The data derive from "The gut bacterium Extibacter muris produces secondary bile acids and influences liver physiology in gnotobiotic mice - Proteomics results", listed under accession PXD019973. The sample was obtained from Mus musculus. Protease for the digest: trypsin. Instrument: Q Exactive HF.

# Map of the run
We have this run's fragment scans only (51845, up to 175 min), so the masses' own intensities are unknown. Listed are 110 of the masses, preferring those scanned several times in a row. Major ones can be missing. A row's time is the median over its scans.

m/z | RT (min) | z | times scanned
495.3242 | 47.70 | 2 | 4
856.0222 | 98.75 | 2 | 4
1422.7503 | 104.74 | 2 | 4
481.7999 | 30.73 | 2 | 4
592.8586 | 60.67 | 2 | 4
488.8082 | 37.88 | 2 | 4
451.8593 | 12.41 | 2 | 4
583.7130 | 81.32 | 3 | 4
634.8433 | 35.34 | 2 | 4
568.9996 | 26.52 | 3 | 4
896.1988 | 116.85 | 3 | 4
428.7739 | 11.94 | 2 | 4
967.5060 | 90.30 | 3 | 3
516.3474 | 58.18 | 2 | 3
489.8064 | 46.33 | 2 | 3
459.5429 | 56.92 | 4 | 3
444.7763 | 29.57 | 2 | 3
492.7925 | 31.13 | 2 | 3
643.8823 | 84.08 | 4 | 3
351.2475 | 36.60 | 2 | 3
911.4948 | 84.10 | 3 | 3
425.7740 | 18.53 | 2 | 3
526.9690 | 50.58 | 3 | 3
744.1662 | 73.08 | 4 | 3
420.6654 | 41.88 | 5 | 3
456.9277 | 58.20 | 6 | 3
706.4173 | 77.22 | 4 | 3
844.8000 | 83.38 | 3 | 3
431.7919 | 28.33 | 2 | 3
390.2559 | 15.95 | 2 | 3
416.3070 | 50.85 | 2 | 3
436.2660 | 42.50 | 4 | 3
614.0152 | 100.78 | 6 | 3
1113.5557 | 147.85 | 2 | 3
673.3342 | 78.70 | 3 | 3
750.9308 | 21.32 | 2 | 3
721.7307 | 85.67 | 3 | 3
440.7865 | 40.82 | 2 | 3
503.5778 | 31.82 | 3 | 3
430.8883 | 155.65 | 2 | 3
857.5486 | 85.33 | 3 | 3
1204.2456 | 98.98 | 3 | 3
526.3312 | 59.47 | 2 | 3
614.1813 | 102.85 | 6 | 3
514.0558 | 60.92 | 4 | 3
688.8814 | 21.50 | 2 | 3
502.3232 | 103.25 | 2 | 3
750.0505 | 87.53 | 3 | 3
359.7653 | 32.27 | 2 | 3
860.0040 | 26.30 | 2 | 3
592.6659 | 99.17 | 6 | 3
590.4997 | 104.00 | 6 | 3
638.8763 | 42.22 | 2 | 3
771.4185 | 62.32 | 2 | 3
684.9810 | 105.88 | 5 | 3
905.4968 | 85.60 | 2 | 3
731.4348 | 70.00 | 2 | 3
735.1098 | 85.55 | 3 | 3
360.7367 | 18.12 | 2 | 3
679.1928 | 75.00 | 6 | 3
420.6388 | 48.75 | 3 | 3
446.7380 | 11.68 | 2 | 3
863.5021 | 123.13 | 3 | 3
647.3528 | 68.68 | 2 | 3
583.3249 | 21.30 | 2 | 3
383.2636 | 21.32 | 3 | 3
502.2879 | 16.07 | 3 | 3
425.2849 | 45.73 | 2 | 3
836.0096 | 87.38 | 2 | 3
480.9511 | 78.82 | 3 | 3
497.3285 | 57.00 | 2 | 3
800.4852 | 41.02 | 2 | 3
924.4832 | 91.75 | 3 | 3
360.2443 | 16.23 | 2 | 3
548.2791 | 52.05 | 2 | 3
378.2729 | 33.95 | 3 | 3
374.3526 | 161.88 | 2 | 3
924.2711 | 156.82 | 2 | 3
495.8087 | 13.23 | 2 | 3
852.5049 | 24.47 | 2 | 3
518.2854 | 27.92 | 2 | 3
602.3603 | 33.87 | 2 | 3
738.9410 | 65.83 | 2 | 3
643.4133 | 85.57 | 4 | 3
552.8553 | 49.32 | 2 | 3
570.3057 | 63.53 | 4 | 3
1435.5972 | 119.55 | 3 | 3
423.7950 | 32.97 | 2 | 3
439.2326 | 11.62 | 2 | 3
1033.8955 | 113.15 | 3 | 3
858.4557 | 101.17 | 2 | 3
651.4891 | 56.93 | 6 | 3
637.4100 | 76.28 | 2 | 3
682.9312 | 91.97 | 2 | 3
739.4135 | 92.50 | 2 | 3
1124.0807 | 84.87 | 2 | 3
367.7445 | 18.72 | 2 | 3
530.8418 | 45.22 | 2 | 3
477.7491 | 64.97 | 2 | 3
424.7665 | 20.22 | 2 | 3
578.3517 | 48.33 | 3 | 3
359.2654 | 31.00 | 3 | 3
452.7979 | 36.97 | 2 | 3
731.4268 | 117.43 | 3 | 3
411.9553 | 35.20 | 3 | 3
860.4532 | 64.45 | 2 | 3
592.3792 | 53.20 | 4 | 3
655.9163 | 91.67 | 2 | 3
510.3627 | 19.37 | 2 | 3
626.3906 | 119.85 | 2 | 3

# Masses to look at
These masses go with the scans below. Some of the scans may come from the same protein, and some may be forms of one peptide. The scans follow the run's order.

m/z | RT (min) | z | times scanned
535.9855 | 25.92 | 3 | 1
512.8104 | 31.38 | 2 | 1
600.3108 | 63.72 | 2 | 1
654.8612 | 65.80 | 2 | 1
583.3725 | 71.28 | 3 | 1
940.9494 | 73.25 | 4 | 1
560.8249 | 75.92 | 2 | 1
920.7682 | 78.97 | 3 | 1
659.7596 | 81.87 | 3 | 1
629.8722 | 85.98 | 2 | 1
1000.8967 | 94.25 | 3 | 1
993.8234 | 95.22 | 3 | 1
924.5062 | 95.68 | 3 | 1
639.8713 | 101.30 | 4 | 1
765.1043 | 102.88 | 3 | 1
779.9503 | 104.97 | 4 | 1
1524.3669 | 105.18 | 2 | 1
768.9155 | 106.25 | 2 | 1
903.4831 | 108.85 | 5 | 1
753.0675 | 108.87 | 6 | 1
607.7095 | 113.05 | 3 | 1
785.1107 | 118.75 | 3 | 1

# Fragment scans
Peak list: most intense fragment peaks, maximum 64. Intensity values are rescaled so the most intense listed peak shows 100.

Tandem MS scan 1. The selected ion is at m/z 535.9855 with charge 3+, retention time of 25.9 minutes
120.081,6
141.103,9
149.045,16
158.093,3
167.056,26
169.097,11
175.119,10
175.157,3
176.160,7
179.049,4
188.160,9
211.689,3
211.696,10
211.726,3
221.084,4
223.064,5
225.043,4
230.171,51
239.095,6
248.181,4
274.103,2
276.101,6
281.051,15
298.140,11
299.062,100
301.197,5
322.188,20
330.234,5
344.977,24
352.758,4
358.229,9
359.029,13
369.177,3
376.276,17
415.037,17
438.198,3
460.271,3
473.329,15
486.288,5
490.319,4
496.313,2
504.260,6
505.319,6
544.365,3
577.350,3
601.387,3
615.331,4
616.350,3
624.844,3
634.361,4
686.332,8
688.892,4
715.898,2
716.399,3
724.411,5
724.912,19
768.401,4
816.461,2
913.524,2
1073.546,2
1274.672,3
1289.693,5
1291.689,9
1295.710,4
Matches:
1. [TMT6plex]-QQEK[TMT6plex]EEK[TMT6plex] [fairly high, 90%]
Protein: Proteasome activator complex subunit 1 (Psme1, P97371)
Interpreted peaks:
- 376.276: y1
- 505.319: y2
- 634.361: y3
- 496.313: y4++
- 358.229: b1
- 486.288: b2
- 615.331: b3
- 616.350: y3-H2O
- 330.234: a1
- 230.171: intact tag

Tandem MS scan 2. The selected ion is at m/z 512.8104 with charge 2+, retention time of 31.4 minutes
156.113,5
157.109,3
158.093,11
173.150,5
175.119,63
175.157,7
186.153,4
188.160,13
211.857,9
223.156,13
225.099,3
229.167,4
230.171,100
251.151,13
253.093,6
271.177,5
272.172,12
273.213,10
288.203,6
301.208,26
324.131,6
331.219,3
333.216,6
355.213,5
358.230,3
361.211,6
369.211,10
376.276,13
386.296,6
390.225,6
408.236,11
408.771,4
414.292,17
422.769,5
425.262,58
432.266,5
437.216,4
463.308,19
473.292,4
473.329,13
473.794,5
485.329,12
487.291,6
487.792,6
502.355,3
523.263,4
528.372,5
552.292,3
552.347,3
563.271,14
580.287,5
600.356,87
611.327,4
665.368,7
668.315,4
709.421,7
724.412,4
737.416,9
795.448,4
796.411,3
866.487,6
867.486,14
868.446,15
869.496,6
Matches:
1. [TMT6plex]-AIADHIR [high, 99%]
Protein: Malate dehydrogenase, cytoplasmic (Mdh1, P14152)
Interpreted peaks:
- 175.119: y1
- 288.203: y2
- 425.262: y3
- 611.327: y5
- 724.412: y6
- 301.208: b1
- 414.292: b2
- 485.329: b3
- 600.356: b4
- 737.416: b5
- 369.211: b5++
- 157.109: y1-H2O
- 158.093: y1-NH3
- 271.177: y2-NH3
- 408.236: y3-NH3
- 523.263: y4-NH3
- 273.213: a1
- 386.296: a2
- 709.421: a5
- 223.156: internal HI-CO
- 225.099: internal DH-CO
- 251.151: internal HI
- 253.093: internal DH
- 324.131: internal ADH
- 437.216: internal IADH
- 230.171: intact tag

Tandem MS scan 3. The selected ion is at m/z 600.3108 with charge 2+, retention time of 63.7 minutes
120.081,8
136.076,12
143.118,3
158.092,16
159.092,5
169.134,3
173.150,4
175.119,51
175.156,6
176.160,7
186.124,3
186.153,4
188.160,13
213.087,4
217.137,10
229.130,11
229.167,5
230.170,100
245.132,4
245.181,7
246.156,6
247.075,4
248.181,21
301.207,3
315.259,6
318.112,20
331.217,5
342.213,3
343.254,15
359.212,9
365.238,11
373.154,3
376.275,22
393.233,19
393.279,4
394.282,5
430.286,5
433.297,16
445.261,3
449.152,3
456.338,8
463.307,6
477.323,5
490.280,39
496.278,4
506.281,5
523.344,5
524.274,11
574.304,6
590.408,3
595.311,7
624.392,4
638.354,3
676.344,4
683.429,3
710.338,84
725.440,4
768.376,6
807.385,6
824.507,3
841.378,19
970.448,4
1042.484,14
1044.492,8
Matches:
1. [TMT6plex]-YMADMIAR [high, 99%]
Protein: Carboxymethylenebutenolidase homolog (Cmbl, Q8R1G2)
Interpreted peaks:
- 175.119: y1
- 246.156: y2
- 490.280: y4
- 676.344: y6
- 807.385: y7
- 393.233: b1
- 524.274: b2
- 595.311: b3
- 710.338: b4
- 841.378: b5
- 158.092: y1-NH3
- 229.130: y2-NH3
- 342.213: y3-NH3
- 365.238: a1
- 496.278: a2
- 217.137: internal MI-CO
- 245.132: internal MI
- 247.075: internal DM
- 318.112: internal MAD
- 449.152: internal MADM
- 136.076: Imm-Y
- 230.170: intact tag

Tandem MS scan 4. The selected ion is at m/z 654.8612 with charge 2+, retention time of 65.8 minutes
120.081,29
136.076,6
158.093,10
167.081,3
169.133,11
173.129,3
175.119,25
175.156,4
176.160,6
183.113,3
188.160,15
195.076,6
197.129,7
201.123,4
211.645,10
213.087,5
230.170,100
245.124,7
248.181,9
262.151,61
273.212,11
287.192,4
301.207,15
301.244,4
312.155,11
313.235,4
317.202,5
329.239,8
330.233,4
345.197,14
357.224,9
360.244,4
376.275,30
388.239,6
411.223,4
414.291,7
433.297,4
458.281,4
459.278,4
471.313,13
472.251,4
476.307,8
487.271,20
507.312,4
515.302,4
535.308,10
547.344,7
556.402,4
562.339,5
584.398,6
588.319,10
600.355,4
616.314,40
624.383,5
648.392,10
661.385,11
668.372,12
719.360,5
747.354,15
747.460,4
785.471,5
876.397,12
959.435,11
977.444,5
Matches:
1. [TMT6plex]-ALGLSNFN[Deamidated]SR [high, 98%]
Protein: Aldo-keto reductase family 1 member A1 (Akr1a1, Q9JII6)
Interpreted peaks:
- 175.119: y1
- 262.151: y2
- 301.207: b1
- 414.291: b2
- 471.313: b3
- 584.398: b4
- 785.471: b6
- 158.093: y1-NH3
- 245.124: y2-NH3
- 273.212: a1
- 556.402: a4
- 120.081: Imm-F
- 230.170: intact tag

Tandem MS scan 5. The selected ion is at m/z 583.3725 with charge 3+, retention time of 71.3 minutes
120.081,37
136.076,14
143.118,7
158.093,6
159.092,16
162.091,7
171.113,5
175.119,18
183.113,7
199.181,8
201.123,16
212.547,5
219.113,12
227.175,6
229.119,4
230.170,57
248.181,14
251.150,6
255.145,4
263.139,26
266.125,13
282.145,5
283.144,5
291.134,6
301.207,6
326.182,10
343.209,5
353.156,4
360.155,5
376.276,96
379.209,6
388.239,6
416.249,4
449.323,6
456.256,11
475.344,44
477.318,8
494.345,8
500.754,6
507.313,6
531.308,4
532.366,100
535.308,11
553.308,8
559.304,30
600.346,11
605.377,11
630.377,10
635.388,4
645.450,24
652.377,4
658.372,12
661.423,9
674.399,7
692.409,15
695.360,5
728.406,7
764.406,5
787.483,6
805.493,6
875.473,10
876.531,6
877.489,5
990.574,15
Matches:
1. LLIHQSLAGGIIGVK[TMT6plex] [high, 99%]
Protein: Heterogeneous nuclear ribonucleoprotein K (Hnrnpk, P61979)
Interpreted peaks:
- 376.276: y1
- 475.344: y2
- 532.366: y3
- 645.450: y4
- 227.175: b2
- 477.318: b4
- 605.377: b5
- 692.409: b6
- 805.493: b7
- 876.531: b8
- 990.574: b10
- 674.399: b6-H2O
- 787.483: b7-H2O
- 199.181: a2
- 449.323: a4
- 143.118: internal GI-CO
- 171.113: internal GI
- 183.113: internal SL-H2O
- 201.123: internal SL
- 251.150: internal IH
- 266.125: internal HQ
- 353.156: internal HQS
- 379.209: internal IHQ
- 230.170: intact tag

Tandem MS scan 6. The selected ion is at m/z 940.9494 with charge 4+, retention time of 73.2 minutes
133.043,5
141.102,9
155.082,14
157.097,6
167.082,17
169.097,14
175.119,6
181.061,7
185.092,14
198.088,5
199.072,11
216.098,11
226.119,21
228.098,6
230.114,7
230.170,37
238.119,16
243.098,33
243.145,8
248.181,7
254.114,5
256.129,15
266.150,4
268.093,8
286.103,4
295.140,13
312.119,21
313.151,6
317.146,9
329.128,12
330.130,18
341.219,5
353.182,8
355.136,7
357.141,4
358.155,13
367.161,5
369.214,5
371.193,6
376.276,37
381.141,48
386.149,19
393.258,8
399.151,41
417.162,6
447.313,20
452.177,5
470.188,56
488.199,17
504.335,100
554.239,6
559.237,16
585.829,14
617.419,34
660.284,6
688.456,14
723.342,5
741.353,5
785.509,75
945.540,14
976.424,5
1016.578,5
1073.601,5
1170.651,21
Matches:
1. [Acetyl]-AESSAATQSPSVSSSSSGAEPSALGGGGGSPGAC[Carbamidomethyl]PALGAK[TMT6plex] [fairly high, 90%]
Protein: Reticulon-3 (Rtn3, Q9ES97)
Interpreted peaks:
- 376.276: y1
- 447.313: y2
- 504.335: y3
- 617.419: y4
- 688.456: y5
- 785.509: y6
- 393.258: y6++
- 945.540: y7
- 1016.578: y8
- 1073.601: y9
- 1170.651: y10
- 585.829: y10++
- 243.098: b2
- 330.130: b3
- 417.162: b4
- 488.199: b5
- 559.237: b6
- 660.284: b7
- 312.119: b3-H2O
- 399.151: b4-H2O
- 470.188: b5-H2O
- 141.102: internal PA-CO
- 155.082: internal PG
- 157.097: internal SP-CO
- 167.082: internal SP-H2O
- 169.097: internal PA
- 185.092: internal SP
- 198.088: internal QS-H2O
- 216.098: internal QS
- 226.119: internal PGA
- 230.114: internal TQ
- 238.119: internal PSA-H2O
- 256.129: internal PSA
- 295.140: internal QSP-H2O
- 313.151: internal QSP
- 317.146: internal TQS
- 329.128: internal AC[Carbamidomethyl]P
- 369.214: internal PSAL
- 371.193: internal SPSV
- 386.149: internal PGAC[Carbamidomethyl]
- 554.239: internal PGAC[Carbamidomethyl]PA
- 133.043: Imm-C(cam)
- 230.170: intact tag

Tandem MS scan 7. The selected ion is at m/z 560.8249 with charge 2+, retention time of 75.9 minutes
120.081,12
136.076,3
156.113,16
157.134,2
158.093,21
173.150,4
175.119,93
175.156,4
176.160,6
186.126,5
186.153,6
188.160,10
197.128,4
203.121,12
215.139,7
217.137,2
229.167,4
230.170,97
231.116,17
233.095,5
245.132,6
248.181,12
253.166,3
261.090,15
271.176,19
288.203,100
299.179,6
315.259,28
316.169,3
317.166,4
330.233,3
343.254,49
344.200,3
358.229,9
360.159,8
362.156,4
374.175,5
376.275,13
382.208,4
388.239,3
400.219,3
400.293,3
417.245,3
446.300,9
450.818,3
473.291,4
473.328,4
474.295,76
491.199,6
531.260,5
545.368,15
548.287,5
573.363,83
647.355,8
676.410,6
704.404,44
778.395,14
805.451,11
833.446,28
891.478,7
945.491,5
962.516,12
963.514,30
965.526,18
Matches:
1. [TMT6plex]-LMVMEIR [high, 99%]
Protein: Proteasome activator complex subunit 1 (Psme1, P97371)
Interpreted peaks:
- 175.119: y1
- 288.203: y2
- 417.245: y3
- 548.287: y4
- 647.355: y5
- 778.395: y6
- 343.254: b1
- 474.295: b2
- 573.363: b3
- 704.404: b4
- 833.446: b5
- 158.093: y1-NH3
- 271.176: y2-NH3
- 400.219: y3-NH3
- 531.260: y4-NH3
- 315.259: a1
- 446.300: a2
- 545.368: a3
- 676.410: a4
- 805.451: a5
- 203.121: internal MV-CO
- 231.116: internal MV
- 233.095: internal ME-CO
- 261.090: internal ME
- 360.159: internal VME
- 362.156: internal MVM
- 374.175: internal MEI
- 491.199: internal MVME
- 230.170: intact tag

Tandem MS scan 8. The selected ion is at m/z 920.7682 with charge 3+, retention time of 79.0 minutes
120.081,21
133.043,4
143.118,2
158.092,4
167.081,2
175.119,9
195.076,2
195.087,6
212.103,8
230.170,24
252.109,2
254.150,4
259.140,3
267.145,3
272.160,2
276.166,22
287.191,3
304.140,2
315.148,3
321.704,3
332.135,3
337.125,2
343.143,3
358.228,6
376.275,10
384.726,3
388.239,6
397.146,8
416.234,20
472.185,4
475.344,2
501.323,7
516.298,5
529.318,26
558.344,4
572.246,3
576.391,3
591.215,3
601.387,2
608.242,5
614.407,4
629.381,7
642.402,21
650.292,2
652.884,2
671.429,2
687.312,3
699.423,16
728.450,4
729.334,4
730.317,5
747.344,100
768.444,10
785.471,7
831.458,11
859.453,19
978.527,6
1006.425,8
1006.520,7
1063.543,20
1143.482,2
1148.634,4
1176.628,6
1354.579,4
Matches:
1. [TMT6plex]-GELLGC[Carbamidomethyl]FGLTEPNHGSDPGGMETR [high, 99%]
Protein: Glutaryl-CoA dehydrogenase, mitochondrial (Gcdh, Q60759)
Interpreted peaks:
- 175.119: y1
- 276.166: y2
- 650.292: y6
- 747.344: y7
- 1006.425: y10
- 1143.482: y11
- 572.246: y11++
- 1354.579: y13
- 287.191: b1
- 416.234: b2
- 529.318: b3
- 642.402: b4
- 699.423: b5
- 859.453: b6
- 1006.520: b7
- 1063.543: b8
- 1176.628: b9
- 158.092: y1-NH3
- 259.140: y2-NH3
- 729.334: y7-H2O
- 730.317: y7-NH3
- 388.239: a2
- 501.323: a3
- 614.407: a4
- 671.429: a5
- 831.458: a6
- 978.527: a7
- 1148.634: a9
- 195.087: internal HG
- 212.103: internal PN
- 252.109: internal NH
- 254.150: internal GLT-H2O
- 272.160: internal GLT
- 343.143: internal PGGM
- 397.146: internal HGSD
- 472.185: internal PGGME
- 608.242: internal PNHGSD
- 120.081: Imm-F
- 133.043: Imm-C(cam)
- 230.170: intact tag

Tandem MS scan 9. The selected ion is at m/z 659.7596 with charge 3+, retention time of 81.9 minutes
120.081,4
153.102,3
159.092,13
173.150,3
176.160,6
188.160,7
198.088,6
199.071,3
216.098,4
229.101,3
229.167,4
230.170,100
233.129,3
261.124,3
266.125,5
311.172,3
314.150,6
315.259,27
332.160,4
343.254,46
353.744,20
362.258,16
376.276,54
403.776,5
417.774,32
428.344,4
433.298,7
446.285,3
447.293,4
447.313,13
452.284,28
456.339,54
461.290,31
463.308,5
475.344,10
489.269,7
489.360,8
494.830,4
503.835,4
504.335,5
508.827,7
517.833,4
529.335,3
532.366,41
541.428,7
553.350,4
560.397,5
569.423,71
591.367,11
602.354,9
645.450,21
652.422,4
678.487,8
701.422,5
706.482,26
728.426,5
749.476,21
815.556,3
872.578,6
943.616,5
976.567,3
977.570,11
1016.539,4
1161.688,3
Against scan 5, this peptide measures about 229.16 Da heavier. Recurring here: scan 5's y1, y2, y3 and y4. Shifted by that mass: that scan's b2 to 456.339, b4 to 706.482.
Matches:
1. [TMT6plex]-LLIHQSLAGGIIGVK[TMT6plex] [high, 99%]
Protein: Heterogeneous nuclear ribonucleoprotein K (Hnrnpk, P61979)
Interpreted peaks:
- 376.276: y1
- 475.344: y2
- 532.366: y3
- 645.450: y4
- 815.556: y6
- 872.578: y7
- 943.616: y8
- 343.254: b1
- 456.339: b2
- 569.423: b3
- 706.482: b4
- 353.744: b4++
- 417.774: b5++
- 461.290: b6++
- 517.833: b7++
- 553.350: b8++
- 452.284: b6-H2O++
- 508.827: b7-H2O++
- 315.259: a1
- 428.344: a2
- 541.428: a3
- 678.487: a4
- 198.088: internal QS-H2O
- 216.098: internal QS
- 266.125: internal HQ
- 230.170: intact tag

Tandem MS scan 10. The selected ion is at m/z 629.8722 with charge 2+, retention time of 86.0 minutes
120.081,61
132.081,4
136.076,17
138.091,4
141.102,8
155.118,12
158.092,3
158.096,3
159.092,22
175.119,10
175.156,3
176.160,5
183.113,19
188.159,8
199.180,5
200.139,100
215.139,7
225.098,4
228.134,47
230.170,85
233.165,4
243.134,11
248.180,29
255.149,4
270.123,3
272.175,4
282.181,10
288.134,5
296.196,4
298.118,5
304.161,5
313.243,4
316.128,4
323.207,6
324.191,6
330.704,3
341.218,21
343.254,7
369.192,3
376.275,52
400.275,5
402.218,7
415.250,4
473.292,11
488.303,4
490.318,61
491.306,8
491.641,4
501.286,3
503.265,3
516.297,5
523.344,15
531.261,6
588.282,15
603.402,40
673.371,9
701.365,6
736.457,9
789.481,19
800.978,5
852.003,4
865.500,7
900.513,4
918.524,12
Matches:
1. NLIEWLNK[TMT6plex] [high, 99%]
Protein: Carboxymethylenebutenolidase homolog (Cmbl, Q8R1G2)
Interpreted peaks:
- 376.275: y1
- 490.318: y2
- 603.402: y3
- 789.481: y4
- 918.524: y5
- 228.134: b2
- 341.218: b3
- 473.292: y2-NH3
- 900.513: y5-H2O
- 323.207: b3-H2O
- 324.191: b3-NH3
- 200.139: a2
- 215.139: internal IE-CO
- 243.134: internal IE
- 288.134: internal EW-CO
- 298.118: internal EW-H2O
- 316.128: internal EW
- 159.092: Imm-W
- 230.170: intact tag

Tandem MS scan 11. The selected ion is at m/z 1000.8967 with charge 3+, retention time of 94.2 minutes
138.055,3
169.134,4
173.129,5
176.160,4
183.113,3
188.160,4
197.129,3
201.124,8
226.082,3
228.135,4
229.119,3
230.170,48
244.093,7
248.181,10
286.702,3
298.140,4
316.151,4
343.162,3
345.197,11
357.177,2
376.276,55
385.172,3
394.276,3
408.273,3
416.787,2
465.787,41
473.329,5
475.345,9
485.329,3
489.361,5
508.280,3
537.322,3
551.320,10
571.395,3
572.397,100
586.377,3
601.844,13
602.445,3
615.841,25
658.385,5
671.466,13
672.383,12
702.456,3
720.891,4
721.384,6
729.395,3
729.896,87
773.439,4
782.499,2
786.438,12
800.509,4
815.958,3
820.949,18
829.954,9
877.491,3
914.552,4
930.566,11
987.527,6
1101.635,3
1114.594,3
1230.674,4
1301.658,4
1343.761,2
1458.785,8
Matches:
1. [TMT6plex]-DK[TMT6plex]LDGNELDLSLSDLNEVPVK[TMT6plex] [high, 99%]
Protein: Leucine-rich repeat-containing protein 59 (Lrrc59, Q922Q8)
Interpreted peaks:
- 376.276: y1
- 475.345: y2
- 572.397: y3
- 286.702: y3++
- 671.466: y4
- 800.509: y5
- 914.552: y6
- 345.197: b1
- 702.456: b2
- 408.273: b3++
- 930.566: b4
- 465.787: b4++
- 1101.635: b6
- 551.320: b6++
- 1230.674: b7
- 615.841: b7++
- 1343.761: b8
- 672.383: b8++
- 1458.785: b9
- 729.896: b9++
- 786.438: b10++
- 829.954: b11++
- 987.527: b14++
- 782.499: y5-H2O
- 720.891: b9-H2O++
- 721.384: b9-NH3++
- 820.949: b11-H2O++
- 877.491: b12-H2O++
- 169.134: internal VP-CO
- 173.129: internal LS-CO
- 183.113: internal LS-H2O
- 197.129: internal VP
- 201.124: internal LS
- 226.082: internal NE-H2O
- 228.135: internal LN
- 229.119: internal LD
- 244.093: internal NE
- 298.140: internal DLS-H2O
- 316.151: internal DLS
- 343.162: internal DLN
- 357.177: internal NEL
- 586.377: internal K[TMT6plex]LD
- 230.170: intact tag

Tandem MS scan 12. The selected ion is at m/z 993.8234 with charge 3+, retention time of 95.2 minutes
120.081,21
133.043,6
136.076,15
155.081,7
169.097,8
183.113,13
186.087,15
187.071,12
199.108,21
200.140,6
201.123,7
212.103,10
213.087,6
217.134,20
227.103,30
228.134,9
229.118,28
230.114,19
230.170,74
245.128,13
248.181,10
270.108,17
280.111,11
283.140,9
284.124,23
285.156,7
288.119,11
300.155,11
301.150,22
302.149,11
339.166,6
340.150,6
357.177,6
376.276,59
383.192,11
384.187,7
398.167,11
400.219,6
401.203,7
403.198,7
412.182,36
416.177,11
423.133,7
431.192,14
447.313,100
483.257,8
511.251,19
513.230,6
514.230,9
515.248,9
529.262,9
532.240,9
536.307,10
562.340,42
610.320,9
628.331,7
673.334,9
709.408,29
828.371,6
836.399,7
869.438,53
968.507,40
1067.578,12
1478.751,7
Matches:
1. IDATQVEVNPFGETPEGQVVC[Carbamidomethyl]FDAK[TMT6plex] [high, 99%]
Protein: Succinate--CoA ligase [GDP-forming] subunit beta, mitochondrial (Suclg2, Q9Z2I8)
Interpreted peaks:
- 376.276: y1
- 447.313: y2
- 562.340: y3
- 709.408: y4
- 869.438: y5
- 968.507: y6
- 1067.578: y7
- 1478.751: y11
- 229.118: b2
- 300.155: b3
- 401.203: b4
- 529.262: b5
- 628.331: b6
- 383.192: b4-H2O
- 511.251: b5-H2O
- 610.320: b6-H2O
- 201.123: a2
- 186.087: internal GQ
- 187.071: internal DA
- 199.108: internal TP
- 200.140: internal QV-CO
- 212.103: internal NP
- 217.134: internal PF-CO
- 227.103: internal PE
- 228.134: internal QV
- 230.114: internal TQ
- 245.128: internal PF
- 270.108: internal DAT-H2O
- 283.140: internal ATQ-H2O
- 284.124: internal PEG
- 285.156: internal GQV
- 288.119: internal DAT
- 301.150: internal ATQ
- 302.149: internal PFG
- 339.166: internal QVE-H2O
- 357.177: internal QVE
- 400.219: internal ATQV
- 412.182: internal PEGQ
- 416.177: internal DATQ
- 423.133: internal C[Carbamidomethyl]FD
- 431.192: internal PFGE
- 532.240: internal PFGET
- 120.081: Imm-F
- 133.043: Imm-C(cam)
- 230.170: intact tag

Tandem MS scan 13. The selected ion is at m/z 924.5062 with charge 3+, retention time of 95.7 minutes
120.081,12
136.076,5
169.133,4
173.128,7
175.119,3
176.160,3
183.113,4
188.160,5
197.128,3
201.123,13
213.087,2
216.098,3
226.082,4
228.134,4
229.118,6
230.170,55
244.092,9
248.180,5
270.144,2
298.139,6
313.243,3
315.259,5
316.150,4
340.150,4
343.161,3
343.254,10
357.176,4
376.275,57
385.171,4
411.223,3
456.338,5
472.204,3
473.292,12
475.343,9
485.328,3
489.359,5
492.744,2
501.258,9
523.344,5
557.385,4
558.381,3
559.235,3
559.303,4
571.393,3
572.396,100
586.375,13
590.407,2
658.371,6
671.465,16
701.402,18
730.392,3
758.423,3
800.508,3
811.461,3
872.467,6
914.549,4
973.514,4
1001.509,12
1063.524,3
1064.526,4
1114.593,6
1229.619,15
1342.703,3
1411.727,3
Relative to scan 11, the neutral mass is about 229.17 Da lighter. Shared peaks include scan 11's y1, y2, y3, y4, y5 and y6. Moved by the same mass, divided by the ion's charge: that scan's b2 to 473.292, b4 to 701.402, b6 to 872.467, b7 to 1001.509, b7++ to 501.258.
Matches:
1. DK[TMT6plex]LDGNELDLSLSDLNEVPVK[TMT6plex] [high, 99%]
Protein: Leucine-rich repeat-containing protein 59 (Lrrc59, Q922Q8)
Interpreted peaks:
- 376.275: y1
- 475.343: y2
- 572.396: y3
- 671.465: y4
- 800.508: y5
- 914.549: y6
- 473.292: b2
- 586.375: b3
- 701.402: b4
- 758.423: b5
- 872.467: b6
- 1001.509: b7
- 501.258: b7++
- 1114.593: b8
- 1229.619: b9
- 1342.703: b10
- 492.744: b7-NH3++
- 1411.727: b11-H2O
- 558.381: a3
- 973.514: a7
- 169.133: internal VP-CO
- 173.128: internal LS-CO
- 183.113: internal LS-H2O
- 197.128: internal VP
- 201.123: internal LS
- 216.098: internal NE-CO
- 226.082: internal NE-H2O
- 228.134: internal LN
- 229.118: internal LD
- 244.092: internal NE
- 298.139: internal DLS-H2O
- 316.150: internal DLS
- 343.161: internal DLN
- 357.176: internal NEL
- 472.204: internal NELD
- 230.170: intact tag

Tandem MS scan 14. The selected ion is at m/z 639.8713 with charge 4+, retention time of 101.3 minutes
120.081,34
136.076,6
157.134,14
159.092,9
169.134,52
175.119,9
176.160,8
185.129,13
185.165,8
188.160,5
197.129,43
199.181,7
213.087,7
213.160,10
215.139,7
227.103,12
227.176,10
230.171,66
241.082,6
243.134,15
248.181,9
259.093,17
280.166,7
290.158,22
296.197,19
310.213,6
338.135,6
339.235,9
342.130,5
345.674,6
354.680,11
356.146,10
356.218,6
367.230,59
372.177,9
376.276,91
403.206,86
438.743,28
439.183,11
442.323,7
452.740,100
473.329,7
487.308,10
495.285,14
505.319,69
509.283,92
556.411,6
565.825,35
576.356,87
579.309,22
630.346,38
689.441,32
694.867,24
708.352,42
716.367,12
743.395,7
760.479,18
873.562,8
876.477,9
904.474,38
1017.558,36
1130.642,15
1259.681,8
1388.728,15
Matches:
1. [TMT6plex]-HPDEPVLLEEPVVLALAEK[TMT6plex] [high, 99%]
Protein: Aldo-keto reductase family 1 member A1 (Akr1a1, Q9JII6)
Interpreted peaks:
- 376.276: y1
- 505.319: y2
- 576.356: y3
- 689.441: y4
- 760.479: y5
- 873.562: y6
- 367.230: b1
- 579.309: b3
- 290.158: b3++
- 708.352: b4
- 354.680: b4++
- 403.206: b5++
- 904.474: b6
- 452.740: b6++
- 1017.558: b7
- 509.283: b7++
- 1130.642: b8
- 565.825: b8++
- 1259.681: b9
- 630.346: b9++
- 1388.728: b10
- 694.867: b10++
- 743.395: b11++
- 487.308: y2-H2O
- 280.166: y3-NH3++
- 345.674: b4-H2O++
- 339.235: a1
- 876.477: a6
- 157.134: internal LA-CO
- 169.134: internal PV-CO
- 185.129: internal LA
- 185.165: internal VL-CO
- 197.129: internal PV
- 199.181: internal LL-CO
- 213.087: internal PD
- 213.160: internal VL
- 215.139: internal LE-CO
- 227.103: internal EP
- 227.176: internal LL
- 241.082: internal EE-H2O
- 243.134: internal LE
- 259.093: internal EE
- 296.197: internal PVV
- 310.213: internal PVL
- 338.135: internal EEP-H2O
- 342.130: internal PDE
- 356.146: internal EEP
- 356.218: internal LLE
- 372.177: internal LEE
- 439.183: internal PDEP
- 230.171: intact tag

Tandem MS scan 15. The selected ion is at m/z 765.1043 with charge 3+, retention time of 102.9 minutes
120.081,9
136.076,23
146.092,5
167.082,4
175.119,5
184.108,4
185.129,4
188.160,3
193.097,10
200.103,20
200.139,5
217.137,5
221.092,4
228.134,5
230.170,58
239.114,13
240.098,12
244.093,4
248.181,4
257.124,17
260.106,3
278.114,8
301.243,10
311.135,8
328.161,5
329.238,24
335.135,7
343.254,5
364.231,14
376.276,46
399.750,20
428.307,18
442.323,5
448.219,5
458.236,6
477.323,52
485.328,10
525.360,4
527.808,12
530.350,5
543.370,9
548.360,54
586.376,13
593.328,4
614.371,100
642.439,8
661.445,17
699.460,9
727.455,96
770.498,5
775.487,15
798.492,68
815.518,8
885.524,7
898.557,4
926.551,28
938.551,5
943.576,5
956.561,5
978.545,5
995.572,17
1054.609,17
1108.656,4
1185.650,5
Matches:
1. [TMT6plex]-VVGELAQQMIGYNLATK[TMT6plex] [high, 99%]
Protein: Succinate--CoA ligase [GDP-forming] subunit beta, mitochondrial (Suclg2, Q9Z2I8)
Interpreted peaks:
- 376.276: y1
- 477.323: y2
- 548.360: y3
- 661.445: y4
- 775.487: y5
- 938.551: y6
- 995.572: y7
- 1108.656: y8
- 329.238: b1
- 428.307: b2
- 485.328: b3
- 614.371: b4
- 727.455: b5
- 798.492: b6
- 926.551: b7
- 1054.609: b8
- 1185.650: b9
- 530.350: y3-H2O
- 978.545: y7-NH3
- 301.243: a1
- 586.376: a4
- 699.460: a5
- 770.498: a6
- 898.557: a7
- 185.129: internal LA
- 193.097: internal GY-CO
- 200.103: internal AQ
- 200.139: internal NL-CO
- 221.092: internal GY
- 228.134: internal NL
- 257.124: internal QQ
- 260.106: internal QM
- 278.114: internal YN
- 328.161: internal AQQ
- 335.135: internal GYN
- 448.219: internal IGYN
- 136.076: Imm-Y
- 230.170: intact tag

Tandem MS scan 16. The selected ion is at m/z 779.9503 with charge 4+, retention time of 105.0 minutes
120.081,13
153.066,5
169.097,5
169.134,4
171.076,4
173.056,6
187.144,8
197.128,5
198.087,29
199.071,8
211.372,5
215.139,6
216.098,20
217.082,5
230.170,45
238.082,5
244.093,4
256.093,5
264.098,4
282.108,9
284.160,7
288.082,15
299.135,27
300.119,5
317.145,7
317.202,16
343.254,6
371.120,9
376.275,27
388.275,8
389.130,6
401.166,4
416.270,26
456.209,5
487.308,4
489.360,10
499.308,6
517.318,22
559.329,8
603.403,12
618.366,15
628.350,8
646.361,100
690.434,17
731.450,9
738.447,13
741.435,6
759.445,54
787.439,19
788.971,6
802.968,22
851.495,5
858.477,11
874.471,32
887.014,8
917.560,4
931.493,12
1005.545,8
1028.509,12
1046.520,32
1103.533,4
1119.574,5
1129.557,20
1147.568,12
Matches:
1. [TMT6plex]-ISELDAFLK[TMT6plex]EPALNEANLSNLK[TMT6plex] [high, 99%]
Protein: Proteasome activator complex subunit 1 (Psme1, P97371)
Interpreted peaks:
- 376.275: y1
- 489.360: y2
- 603.403: y3
- 690.434: y4
- 917.560: y6
- 343.254: b1
- 559.329: b3
- 787.439: b5
- 858.477: b6
- 1005.545: b7
- 738.447: b9++
- 802.968: b10++
- 851.495: b11++
- 887.014: b12++
- 759.445: a5
- 120.081: Imm-F
- 230.170: intact tag

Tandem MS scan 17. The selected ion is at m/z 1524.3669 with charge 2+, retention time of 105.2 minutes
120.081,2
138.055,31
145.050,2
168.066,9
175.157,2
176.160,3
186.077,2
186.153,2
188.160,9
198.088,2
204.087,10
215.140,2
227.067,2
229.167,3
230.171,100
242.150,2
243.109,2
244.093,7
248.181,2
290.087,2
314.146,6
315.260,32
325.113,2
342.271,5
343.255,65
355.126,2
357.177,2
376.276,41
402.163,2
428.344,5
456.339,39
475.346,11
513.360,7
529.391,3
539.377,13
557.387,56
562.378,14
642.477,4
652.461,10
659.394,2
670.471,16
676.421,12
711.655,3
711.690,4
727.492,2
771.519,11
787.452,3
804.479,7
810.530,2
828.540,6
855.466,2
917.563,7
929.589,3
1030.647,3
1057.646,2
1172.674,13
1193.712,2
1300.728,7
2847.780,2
Matches:
1. [TMT6plex]-IITITGTQDQIQNAQYLLQNSVK[TMT6plex] [high, 99%]
Protein: Heterogeneous nuclear ribonucleoprotein K (Hnrnpk, P61979)
Interpreted peaks:
- 376.276: y1
- 475.346: y2
- 562.378: y3
- 676.421: y4
- 804.479: y5
- 917.563: y6
- 1030.647: y7
- 1193.712: y8
- 343.255: b1
- 456.339: b2
- 557.387: b3
- 670.471: b4
- 771.519: b5
- 828.540: b6
- 929.589: b7
- 1057.646: b8
- 1172.674: b9
- 1300.728: b10
- 659.394: y4-NH3
- 787.452: y5-NH3
- 539.377: b3-H2O
- 652.461: b4-H2O
- 810.530: b6-H2O
- 315.260: a1
- 428.344: a2
- 529.391: a3
- 642.477: a4
- 215.140: internal IT
- 242.150: internal QI
- 243.109: internal QN
- 244.093: internal QD
- 314.146: internal QNA
- 357.177: internal DQI
- 402.163: internal GTQD
- 230.171: intact tag

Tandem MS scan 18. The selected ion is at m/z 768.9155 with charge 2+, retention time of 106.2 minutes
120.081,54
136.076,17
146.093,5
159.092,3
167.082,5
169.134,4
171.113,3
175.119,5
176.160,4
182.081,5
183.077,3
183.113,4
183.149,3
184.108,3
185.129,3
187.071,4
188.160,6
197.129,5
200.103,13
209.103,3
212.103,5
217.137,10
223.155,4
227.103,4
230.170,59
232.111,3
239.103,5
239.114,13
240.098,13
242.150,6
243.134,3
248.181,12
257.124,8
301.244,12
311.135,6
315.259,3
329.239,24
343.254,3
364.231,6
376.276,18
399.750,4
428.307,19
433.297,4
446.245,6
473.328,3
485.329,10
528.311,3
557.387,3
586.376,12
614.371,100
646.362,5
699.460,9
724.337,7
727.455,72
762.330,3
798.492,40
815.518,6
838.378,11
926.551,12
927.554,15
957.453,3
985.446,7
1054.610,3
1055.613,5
Against scan 15, this peptide measures about 756.47 Da lighter. The peaks in common include scan 15's b1, b2, b3, b4, b5, b6, b7 and b8. Shifted by that mass: that scan's y6 to 182.081 (y1 here), y7 to 239.103 (y2 here).
Matches:
1. [TMT6plex]-VVGELAQQMIGY [high, 99%]
Protein: Succinate--CoA ligase [GDP-forming] subunit beta, mitochondrial (Suclg2, Q9Z2I8)
Interpreted peaks:
- 182.081: y1
- 239.103: y2
- 329.239: b1
- 428.307: b2
- 485.329: b3
- 614.371: b4
- 727.455: b5
- 798.492: b6
- 926.551: b7
- 1054.610: b8
- 301.244: a1
- 586.376: a4
- 699.460: a5
- 171.113: internal IG
- 185.129: internal LA
- 187.071: internal GE
- 200.103: internal AQ
- 243.134: internal EL
- 257.124: internal QQ
- 136.076: Imm-Y
- 230.170: intact tag

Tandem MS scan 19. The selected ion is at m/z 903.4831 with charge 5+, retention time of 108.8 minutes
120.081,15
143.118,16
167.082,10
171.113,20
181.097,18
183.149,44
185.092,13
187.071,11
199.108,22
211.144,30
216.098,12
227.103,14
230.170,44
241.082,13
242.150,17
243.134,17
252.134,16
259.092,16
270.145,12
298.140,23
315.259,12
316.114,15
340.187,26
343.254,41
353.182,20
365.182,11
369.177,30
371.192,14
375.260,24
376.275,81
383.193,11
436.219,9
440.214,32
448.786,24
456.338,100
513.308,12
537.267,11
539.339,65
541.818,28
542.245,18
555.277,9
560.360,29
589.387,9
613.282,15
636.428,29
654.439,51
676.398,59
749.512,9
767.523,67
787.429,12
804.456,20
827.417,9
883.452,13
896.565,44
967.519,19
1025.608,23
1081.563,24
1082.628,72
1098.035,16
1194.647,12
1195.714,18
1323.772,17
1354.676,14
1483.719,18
Matches:
1. [TMT6plex]-IIPTLEEGLQLPSPTATSQLPLESDAVEC[Carbamidomethyl]LNYQHYK[TMT6plex] [fairly high, 90%]
Protein: Heterogeneous nuclear ribonucleoprotein K (Hnrnpk, P61979)
Interpreted peaks:
- 376.275: y1
- 539.339: y2
- 676.398: y3
- 804.456: y4
- 967.519: y5
- 1081.563: y6
- 1194.647: y7
- 1354.676: y8
- 1483.719: y9
- 827.417: y11++
- 1098.035: y16++
- 343.254: b1
- 456.338: b2
- 654.439: b4
- 767.523: b5
- 896.565: b6
- 1025.608: b7
- 1082.628: b8
- 1195.714: b9
- 1323.772: b10
- 787.429: y4-NH3
- 636.428: b4-H2O
- 749.512: b5-H2O
- 315.259: a1
- 143.118: internal GL-CO
- 167.082: internal PS-H2O
- 171.113: internal GL
- 181.097: internal PT-H2O
- 183.149: internal IP-CO
- 185.092: internal PS
- 187.071: internal EG
- 199.108: internal PT
- 211.144: internal IP
- 216.098: internal SQ
- 241.082: internal EE-H2O
- 242.150: internal LQ
- 243.134: internal LE
- 252.134: internal PTA-H2O
- 259.092: internal EE
- 270.145: internal PTA
- 316.114: internal EEG
- 340.187: internal PLE
- 371.192: internal PTAT
- 383.193: internal PSPT
- 542.245: internal PLESD
- 555.277: internal PSPTAT
- 613.282: internal PLESDA
- 230.170: intact tag

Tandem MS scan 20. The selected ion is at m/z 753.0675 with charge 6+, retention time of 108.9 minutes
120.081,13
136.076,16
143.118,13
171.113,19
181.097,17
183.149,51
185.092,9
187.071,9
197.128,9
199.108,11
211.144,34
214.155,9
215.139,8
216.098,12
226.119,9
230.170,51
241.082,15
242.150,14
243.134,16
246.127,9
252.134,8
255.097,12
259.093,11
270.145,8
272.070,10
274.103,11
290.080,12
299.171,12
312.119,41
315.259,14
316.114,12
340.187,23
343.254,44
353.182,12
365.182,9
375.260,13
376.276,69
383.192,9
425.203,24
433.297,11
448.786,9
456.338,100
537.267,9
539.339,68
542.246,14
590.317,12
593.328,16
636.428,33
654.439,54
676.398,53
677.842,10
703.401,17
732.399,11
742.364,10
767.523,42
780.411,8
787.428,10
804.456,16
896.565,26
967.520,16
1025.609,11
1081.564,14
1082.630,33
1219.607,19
Same neutral mass as scan 19, in a different charge state and at about the same time. The peaks in common include that scan's b7, b8, y1, y2, y3, y4, y5 and y6.
Matches:
1. [TMT6plex]-IIPTLEEGLQLPSPTATSQLPLESDAVEC[Carbamidomethyl]LNYQHYK[TMT6plex] [fairly high, 90%]
Protein: Heterogeneous nuclear ribonucleoprotein K (Hnrnpk, P61979)
Interpreted peaks:
- 376.276: y1
- 539.339: y2
- 676.398: y3
- 804.456: y4
- 967.520: y5
- 1081.564: y6
- 677.842: y8++
- 742.364: y9++
- 343.254: b1
- 456.338: b2
- 654.439: b4
- 767.523: b5
- 896.565: b6
- 1025.609: b7
- 1082.630: b8
- 787.428: y4-NH3
- 636.428: b4-H2O
- 315.259: a1
- 143.118: internal GL-CO
- 171.113: internal GL
- 181.097: internal PT-H2O
- 183.149: internal IP-CO
- 185.092: internal PS
- 187.071: internal EG
- 197.128: internal TL-H2O
- 199.108: internal PT
- 211.144: internal IP
- 214.155: internal LQ-CO
- 215.139: internal TL
- 216.098: internal SQ
- 241.082: internal EE-H2O
- 242.150: internal LQ
- 243.134: internal LE
- 252.134: internal PTA-H2O
- 259.093: internal EE
- 270.145: internal PTA
- 272.070: internal EC[Carbamidomethyl]-H2O
- 274.103: internal SDA
- 290.080: internal EC[Carbamidomethyl]
- 299.171: internal GLQ
- 316.114: internal EEG
- 340.187: internal PLE
- 383.192: internal PSPT
- 542.246: internal PLESD
- 136.076: Imm-Y
- 230.170: intact tag

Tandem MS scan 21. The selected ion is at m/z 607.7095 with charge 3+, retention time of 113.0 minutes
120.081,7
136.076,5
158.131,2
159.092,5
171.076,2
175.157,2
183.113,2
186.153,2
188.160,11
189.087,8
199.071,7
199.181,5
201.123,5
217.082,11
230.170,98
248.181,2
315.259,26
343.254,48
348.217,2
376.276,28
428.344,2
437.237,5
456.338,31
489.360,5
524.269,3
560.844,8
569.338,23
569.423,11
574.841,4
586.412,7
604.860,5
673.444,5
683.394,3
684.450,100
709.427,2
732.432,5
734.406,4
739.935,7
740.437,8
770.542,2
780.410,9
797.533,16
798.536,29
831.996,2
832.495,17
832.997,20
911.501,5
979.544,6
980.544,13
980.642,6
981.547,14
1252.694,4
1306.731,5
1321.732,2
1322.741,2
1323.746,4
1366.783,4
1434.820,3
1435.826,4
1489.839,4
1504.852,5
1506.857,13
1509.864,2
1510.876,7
Matches:
1. [TMT6plex]-IILDLISESPIK[TMT6plex] and a sodium ion in place of a proton (+21.982 Da), position not fixed by the fragments [fairly high, 90%]
Protein: Heterogeneous nuclear ribonucleoprotein K (Hnrnpk, P61979)
Interpreted peaks:
- 376.276: y1
- 489.360: y2
- 586.412: y3
- 673.444: y4
- 911.501: y6
- 569.338: y8++
- 1252.694: y9
- 683.394: y10++
- 739.935: y11++
- 343.254: b1
- 456.338: b2
- 569.423: b3
- 684.450: b4
- 797.533: b5
- 315.259: a1
- 428.344: a2
- 183.113: internal IS-H2O
- 201.123: internal IS
- 230.170: intact tag
- 740.437: y11++ isotope

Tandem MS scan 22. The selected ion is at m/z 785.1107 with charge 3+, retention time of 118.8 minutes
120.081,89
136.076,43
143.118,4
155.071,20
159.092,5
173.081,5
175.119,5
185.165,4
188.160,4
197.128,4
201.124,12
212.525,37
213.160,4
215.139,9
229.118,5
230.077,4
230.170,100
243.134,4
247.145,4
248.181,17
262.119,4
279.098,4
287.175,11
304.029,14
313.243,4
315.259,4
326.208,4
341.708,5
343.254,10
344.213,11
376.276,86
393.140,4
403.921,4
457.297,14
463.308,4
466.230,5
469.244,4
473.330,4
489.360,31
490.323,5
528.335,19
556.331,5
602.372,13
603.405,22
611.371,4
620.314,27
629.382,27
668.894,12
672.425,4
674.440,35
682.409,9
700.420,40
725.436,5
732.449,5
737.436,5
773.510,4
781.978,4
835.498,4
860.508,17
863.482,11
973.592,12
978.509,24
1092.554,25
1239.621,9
Matches:
1. [TMT6plex]-NLATAYDNFVELVANLK[TMT6plex] [high, 99%]
Protein: Programmed cell death 6-interacting protein (Pdcd6ip, Q9WU78)
Interpreted peaks:
- 376.276: y1
- 489.360: y2
- 603.405: y3
- 674.440: y4
- 773.510: y5
- 344.213: b1
- 457.297: b2
- 528.335: b3
- 629.382: b4
- 700.420: b5
- 863.482: b6
- 978.509: b7
- 1092.554: b8
- 1239.621: b9
- 611.371: b4-H2O
- 682.409: b5-H2O
- 672.425: a5
- 185.165: internal LV-CO
- 201.124: internal VE-CO
- 213.160: internal LV
- 215.139: internal EL-CO
- 229.118: internal VE
- 230.077: internal DN
- 243.134: internal EL
- 247.145: internal FV
- 262.119: internal NF
- 279.098: internal YD
- 393.140: internal YDN
- 120.081: Imm-F
- 136.076: Imm-Y
- 230.170: intact tag

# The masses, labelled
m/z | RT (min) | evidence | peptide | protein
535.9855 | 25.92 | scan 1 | [TMT6plex]-QQEK[TMT6plex]EEK[TMT6plex] | Psme1
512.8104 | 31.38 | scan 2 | [TMT6plex]-AIADHIR | Mdh1
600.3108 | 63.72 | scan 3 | [TMT6plex]-YMADMIAR | Cmbl
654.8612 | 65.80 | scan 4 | [TMT6plex]-ALGLSNFN[Deamidated]SR | Akr1a1
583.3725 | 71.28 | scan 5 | LLIHQSLAGGIIGVK[TMT6plex] | Hnrnpk
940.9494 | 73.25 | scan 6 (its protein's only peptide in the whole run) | [Acetyl]-AESSAATQSPSVSSSSSGAEPSALGGGGGSPGAC[Carbamidomethyl]PALGAK[TMT6plex] | Rtn3 (rests on one peptide)
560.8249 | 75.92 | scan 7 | [TMT6plex]-LMVMEIR | Psme1
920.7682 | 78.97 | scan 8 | [TMT6plex]-GELLGC[Carbamidomethyl]FGLTEPNHGSDPGGMETR | Gcdh
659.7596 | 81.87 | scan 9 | [TMT6plex]-LLIHQSLAGGIIGVK[TMT6plex] | Hnrnpk
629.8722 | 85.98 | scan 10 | NLIEWLNK[TMT6plex] | Cmbl
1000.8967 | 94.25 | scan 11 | [TMT6plex]-DK[TMT6plex]LDGNELDLSLSDLNEVPVK[TMT6plex] | Lrrc59
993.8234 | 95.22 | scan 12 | IDATQVEVNPFGETPEGQVVC[Carbamidomethyl]FDAK[TMT6plex] | Suclg2
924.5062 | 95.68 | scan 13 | DK[TMT6plex]LDGNELDLSLSDLNEVPVK[TMT6plex] | Lrrc59
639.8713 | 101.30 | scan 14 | [TMT6plex]-HPDEPVLLEEPVVLALAEK[TMT6plex] | Akr1a1
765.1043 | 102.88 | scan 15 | [TMT6plex]-VVGELAQQMIGYNLATK[TMT6plex] | Suclg2
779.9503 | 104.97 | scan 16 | [TMT6plex]-ISELDAFLK[TMT6plex]EPALNEANLSNLK[TMT6plex] | Psme1
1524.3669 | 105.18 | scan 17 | [TMT6plex]-IITITGTQDQIQNAQYLLQNSVK[TMT6plex] | Hnrnpk
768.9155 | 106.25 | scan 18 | [TMT6plex]-VVGELAQQMIGY | Suclg2
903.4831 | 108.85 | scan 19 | [TMT6plex]-IIPTLEEGLQLPSPTATSQLPLESDAVEC[Carbamidomethyl]LNYQHYK[TMT6plex] | Hnrnpk
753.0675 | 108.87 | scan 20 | [TMT6plex]-IIPTLEEGLQLPSPTATSQLPLESDAVEC[Carbamidomethyl]LNYQHYK[TMT6plex] | Hnrnpk
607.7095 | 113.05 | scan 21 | [TMT6plex]-IILDLISESPIK[TMT6plex] plus a sodium ion in place of a proton (+21.982 Da), site not determined | Hnrnpk
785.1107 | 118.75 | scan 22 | [TMT6plex]-NLATAYDNFVELVANLK[TMT6plex] | Pdcd6ip

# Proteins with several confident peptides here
- Scans 1, 7 and 16: 3 peptides of Proteasome activator complex subunit 1 (Psme1, P97371). These scans cover residues 37-58, 80-86 and 214-220 of its 249 residues.
- Scans 3 and 10: 2 peptides of Carboxymethylenebutenolidase homolog (Cmbl, Q8R1G2). These scans cover residues 61-68 and 236-243 of its 245 residues.
- Scans 4 and 14: 2 peptides of Aldo-keto reductase family 1 member A1 (Akr1a1, Q9JII6). These scans cover residues 158-167 and 222-240 of its 325 residues.
- Scans 5, 9, 17, 19, 20 and 21: 4 peptides of Heterogeneous nuclear ribonucleoprotein K (Hnrnpk, P61979). These scans cover residues 104-139, 149-163, 208-219 and 434-456 of its 463 residues.
- Scans 12, 15 and 18: 3 peptides of Succinate--CoA ligase [GDP-forming] subunit beta, mitochondrial (Suclg2, Q9Z2I8). These scans cover residues 113-129 and 236-260 of its 433 residues.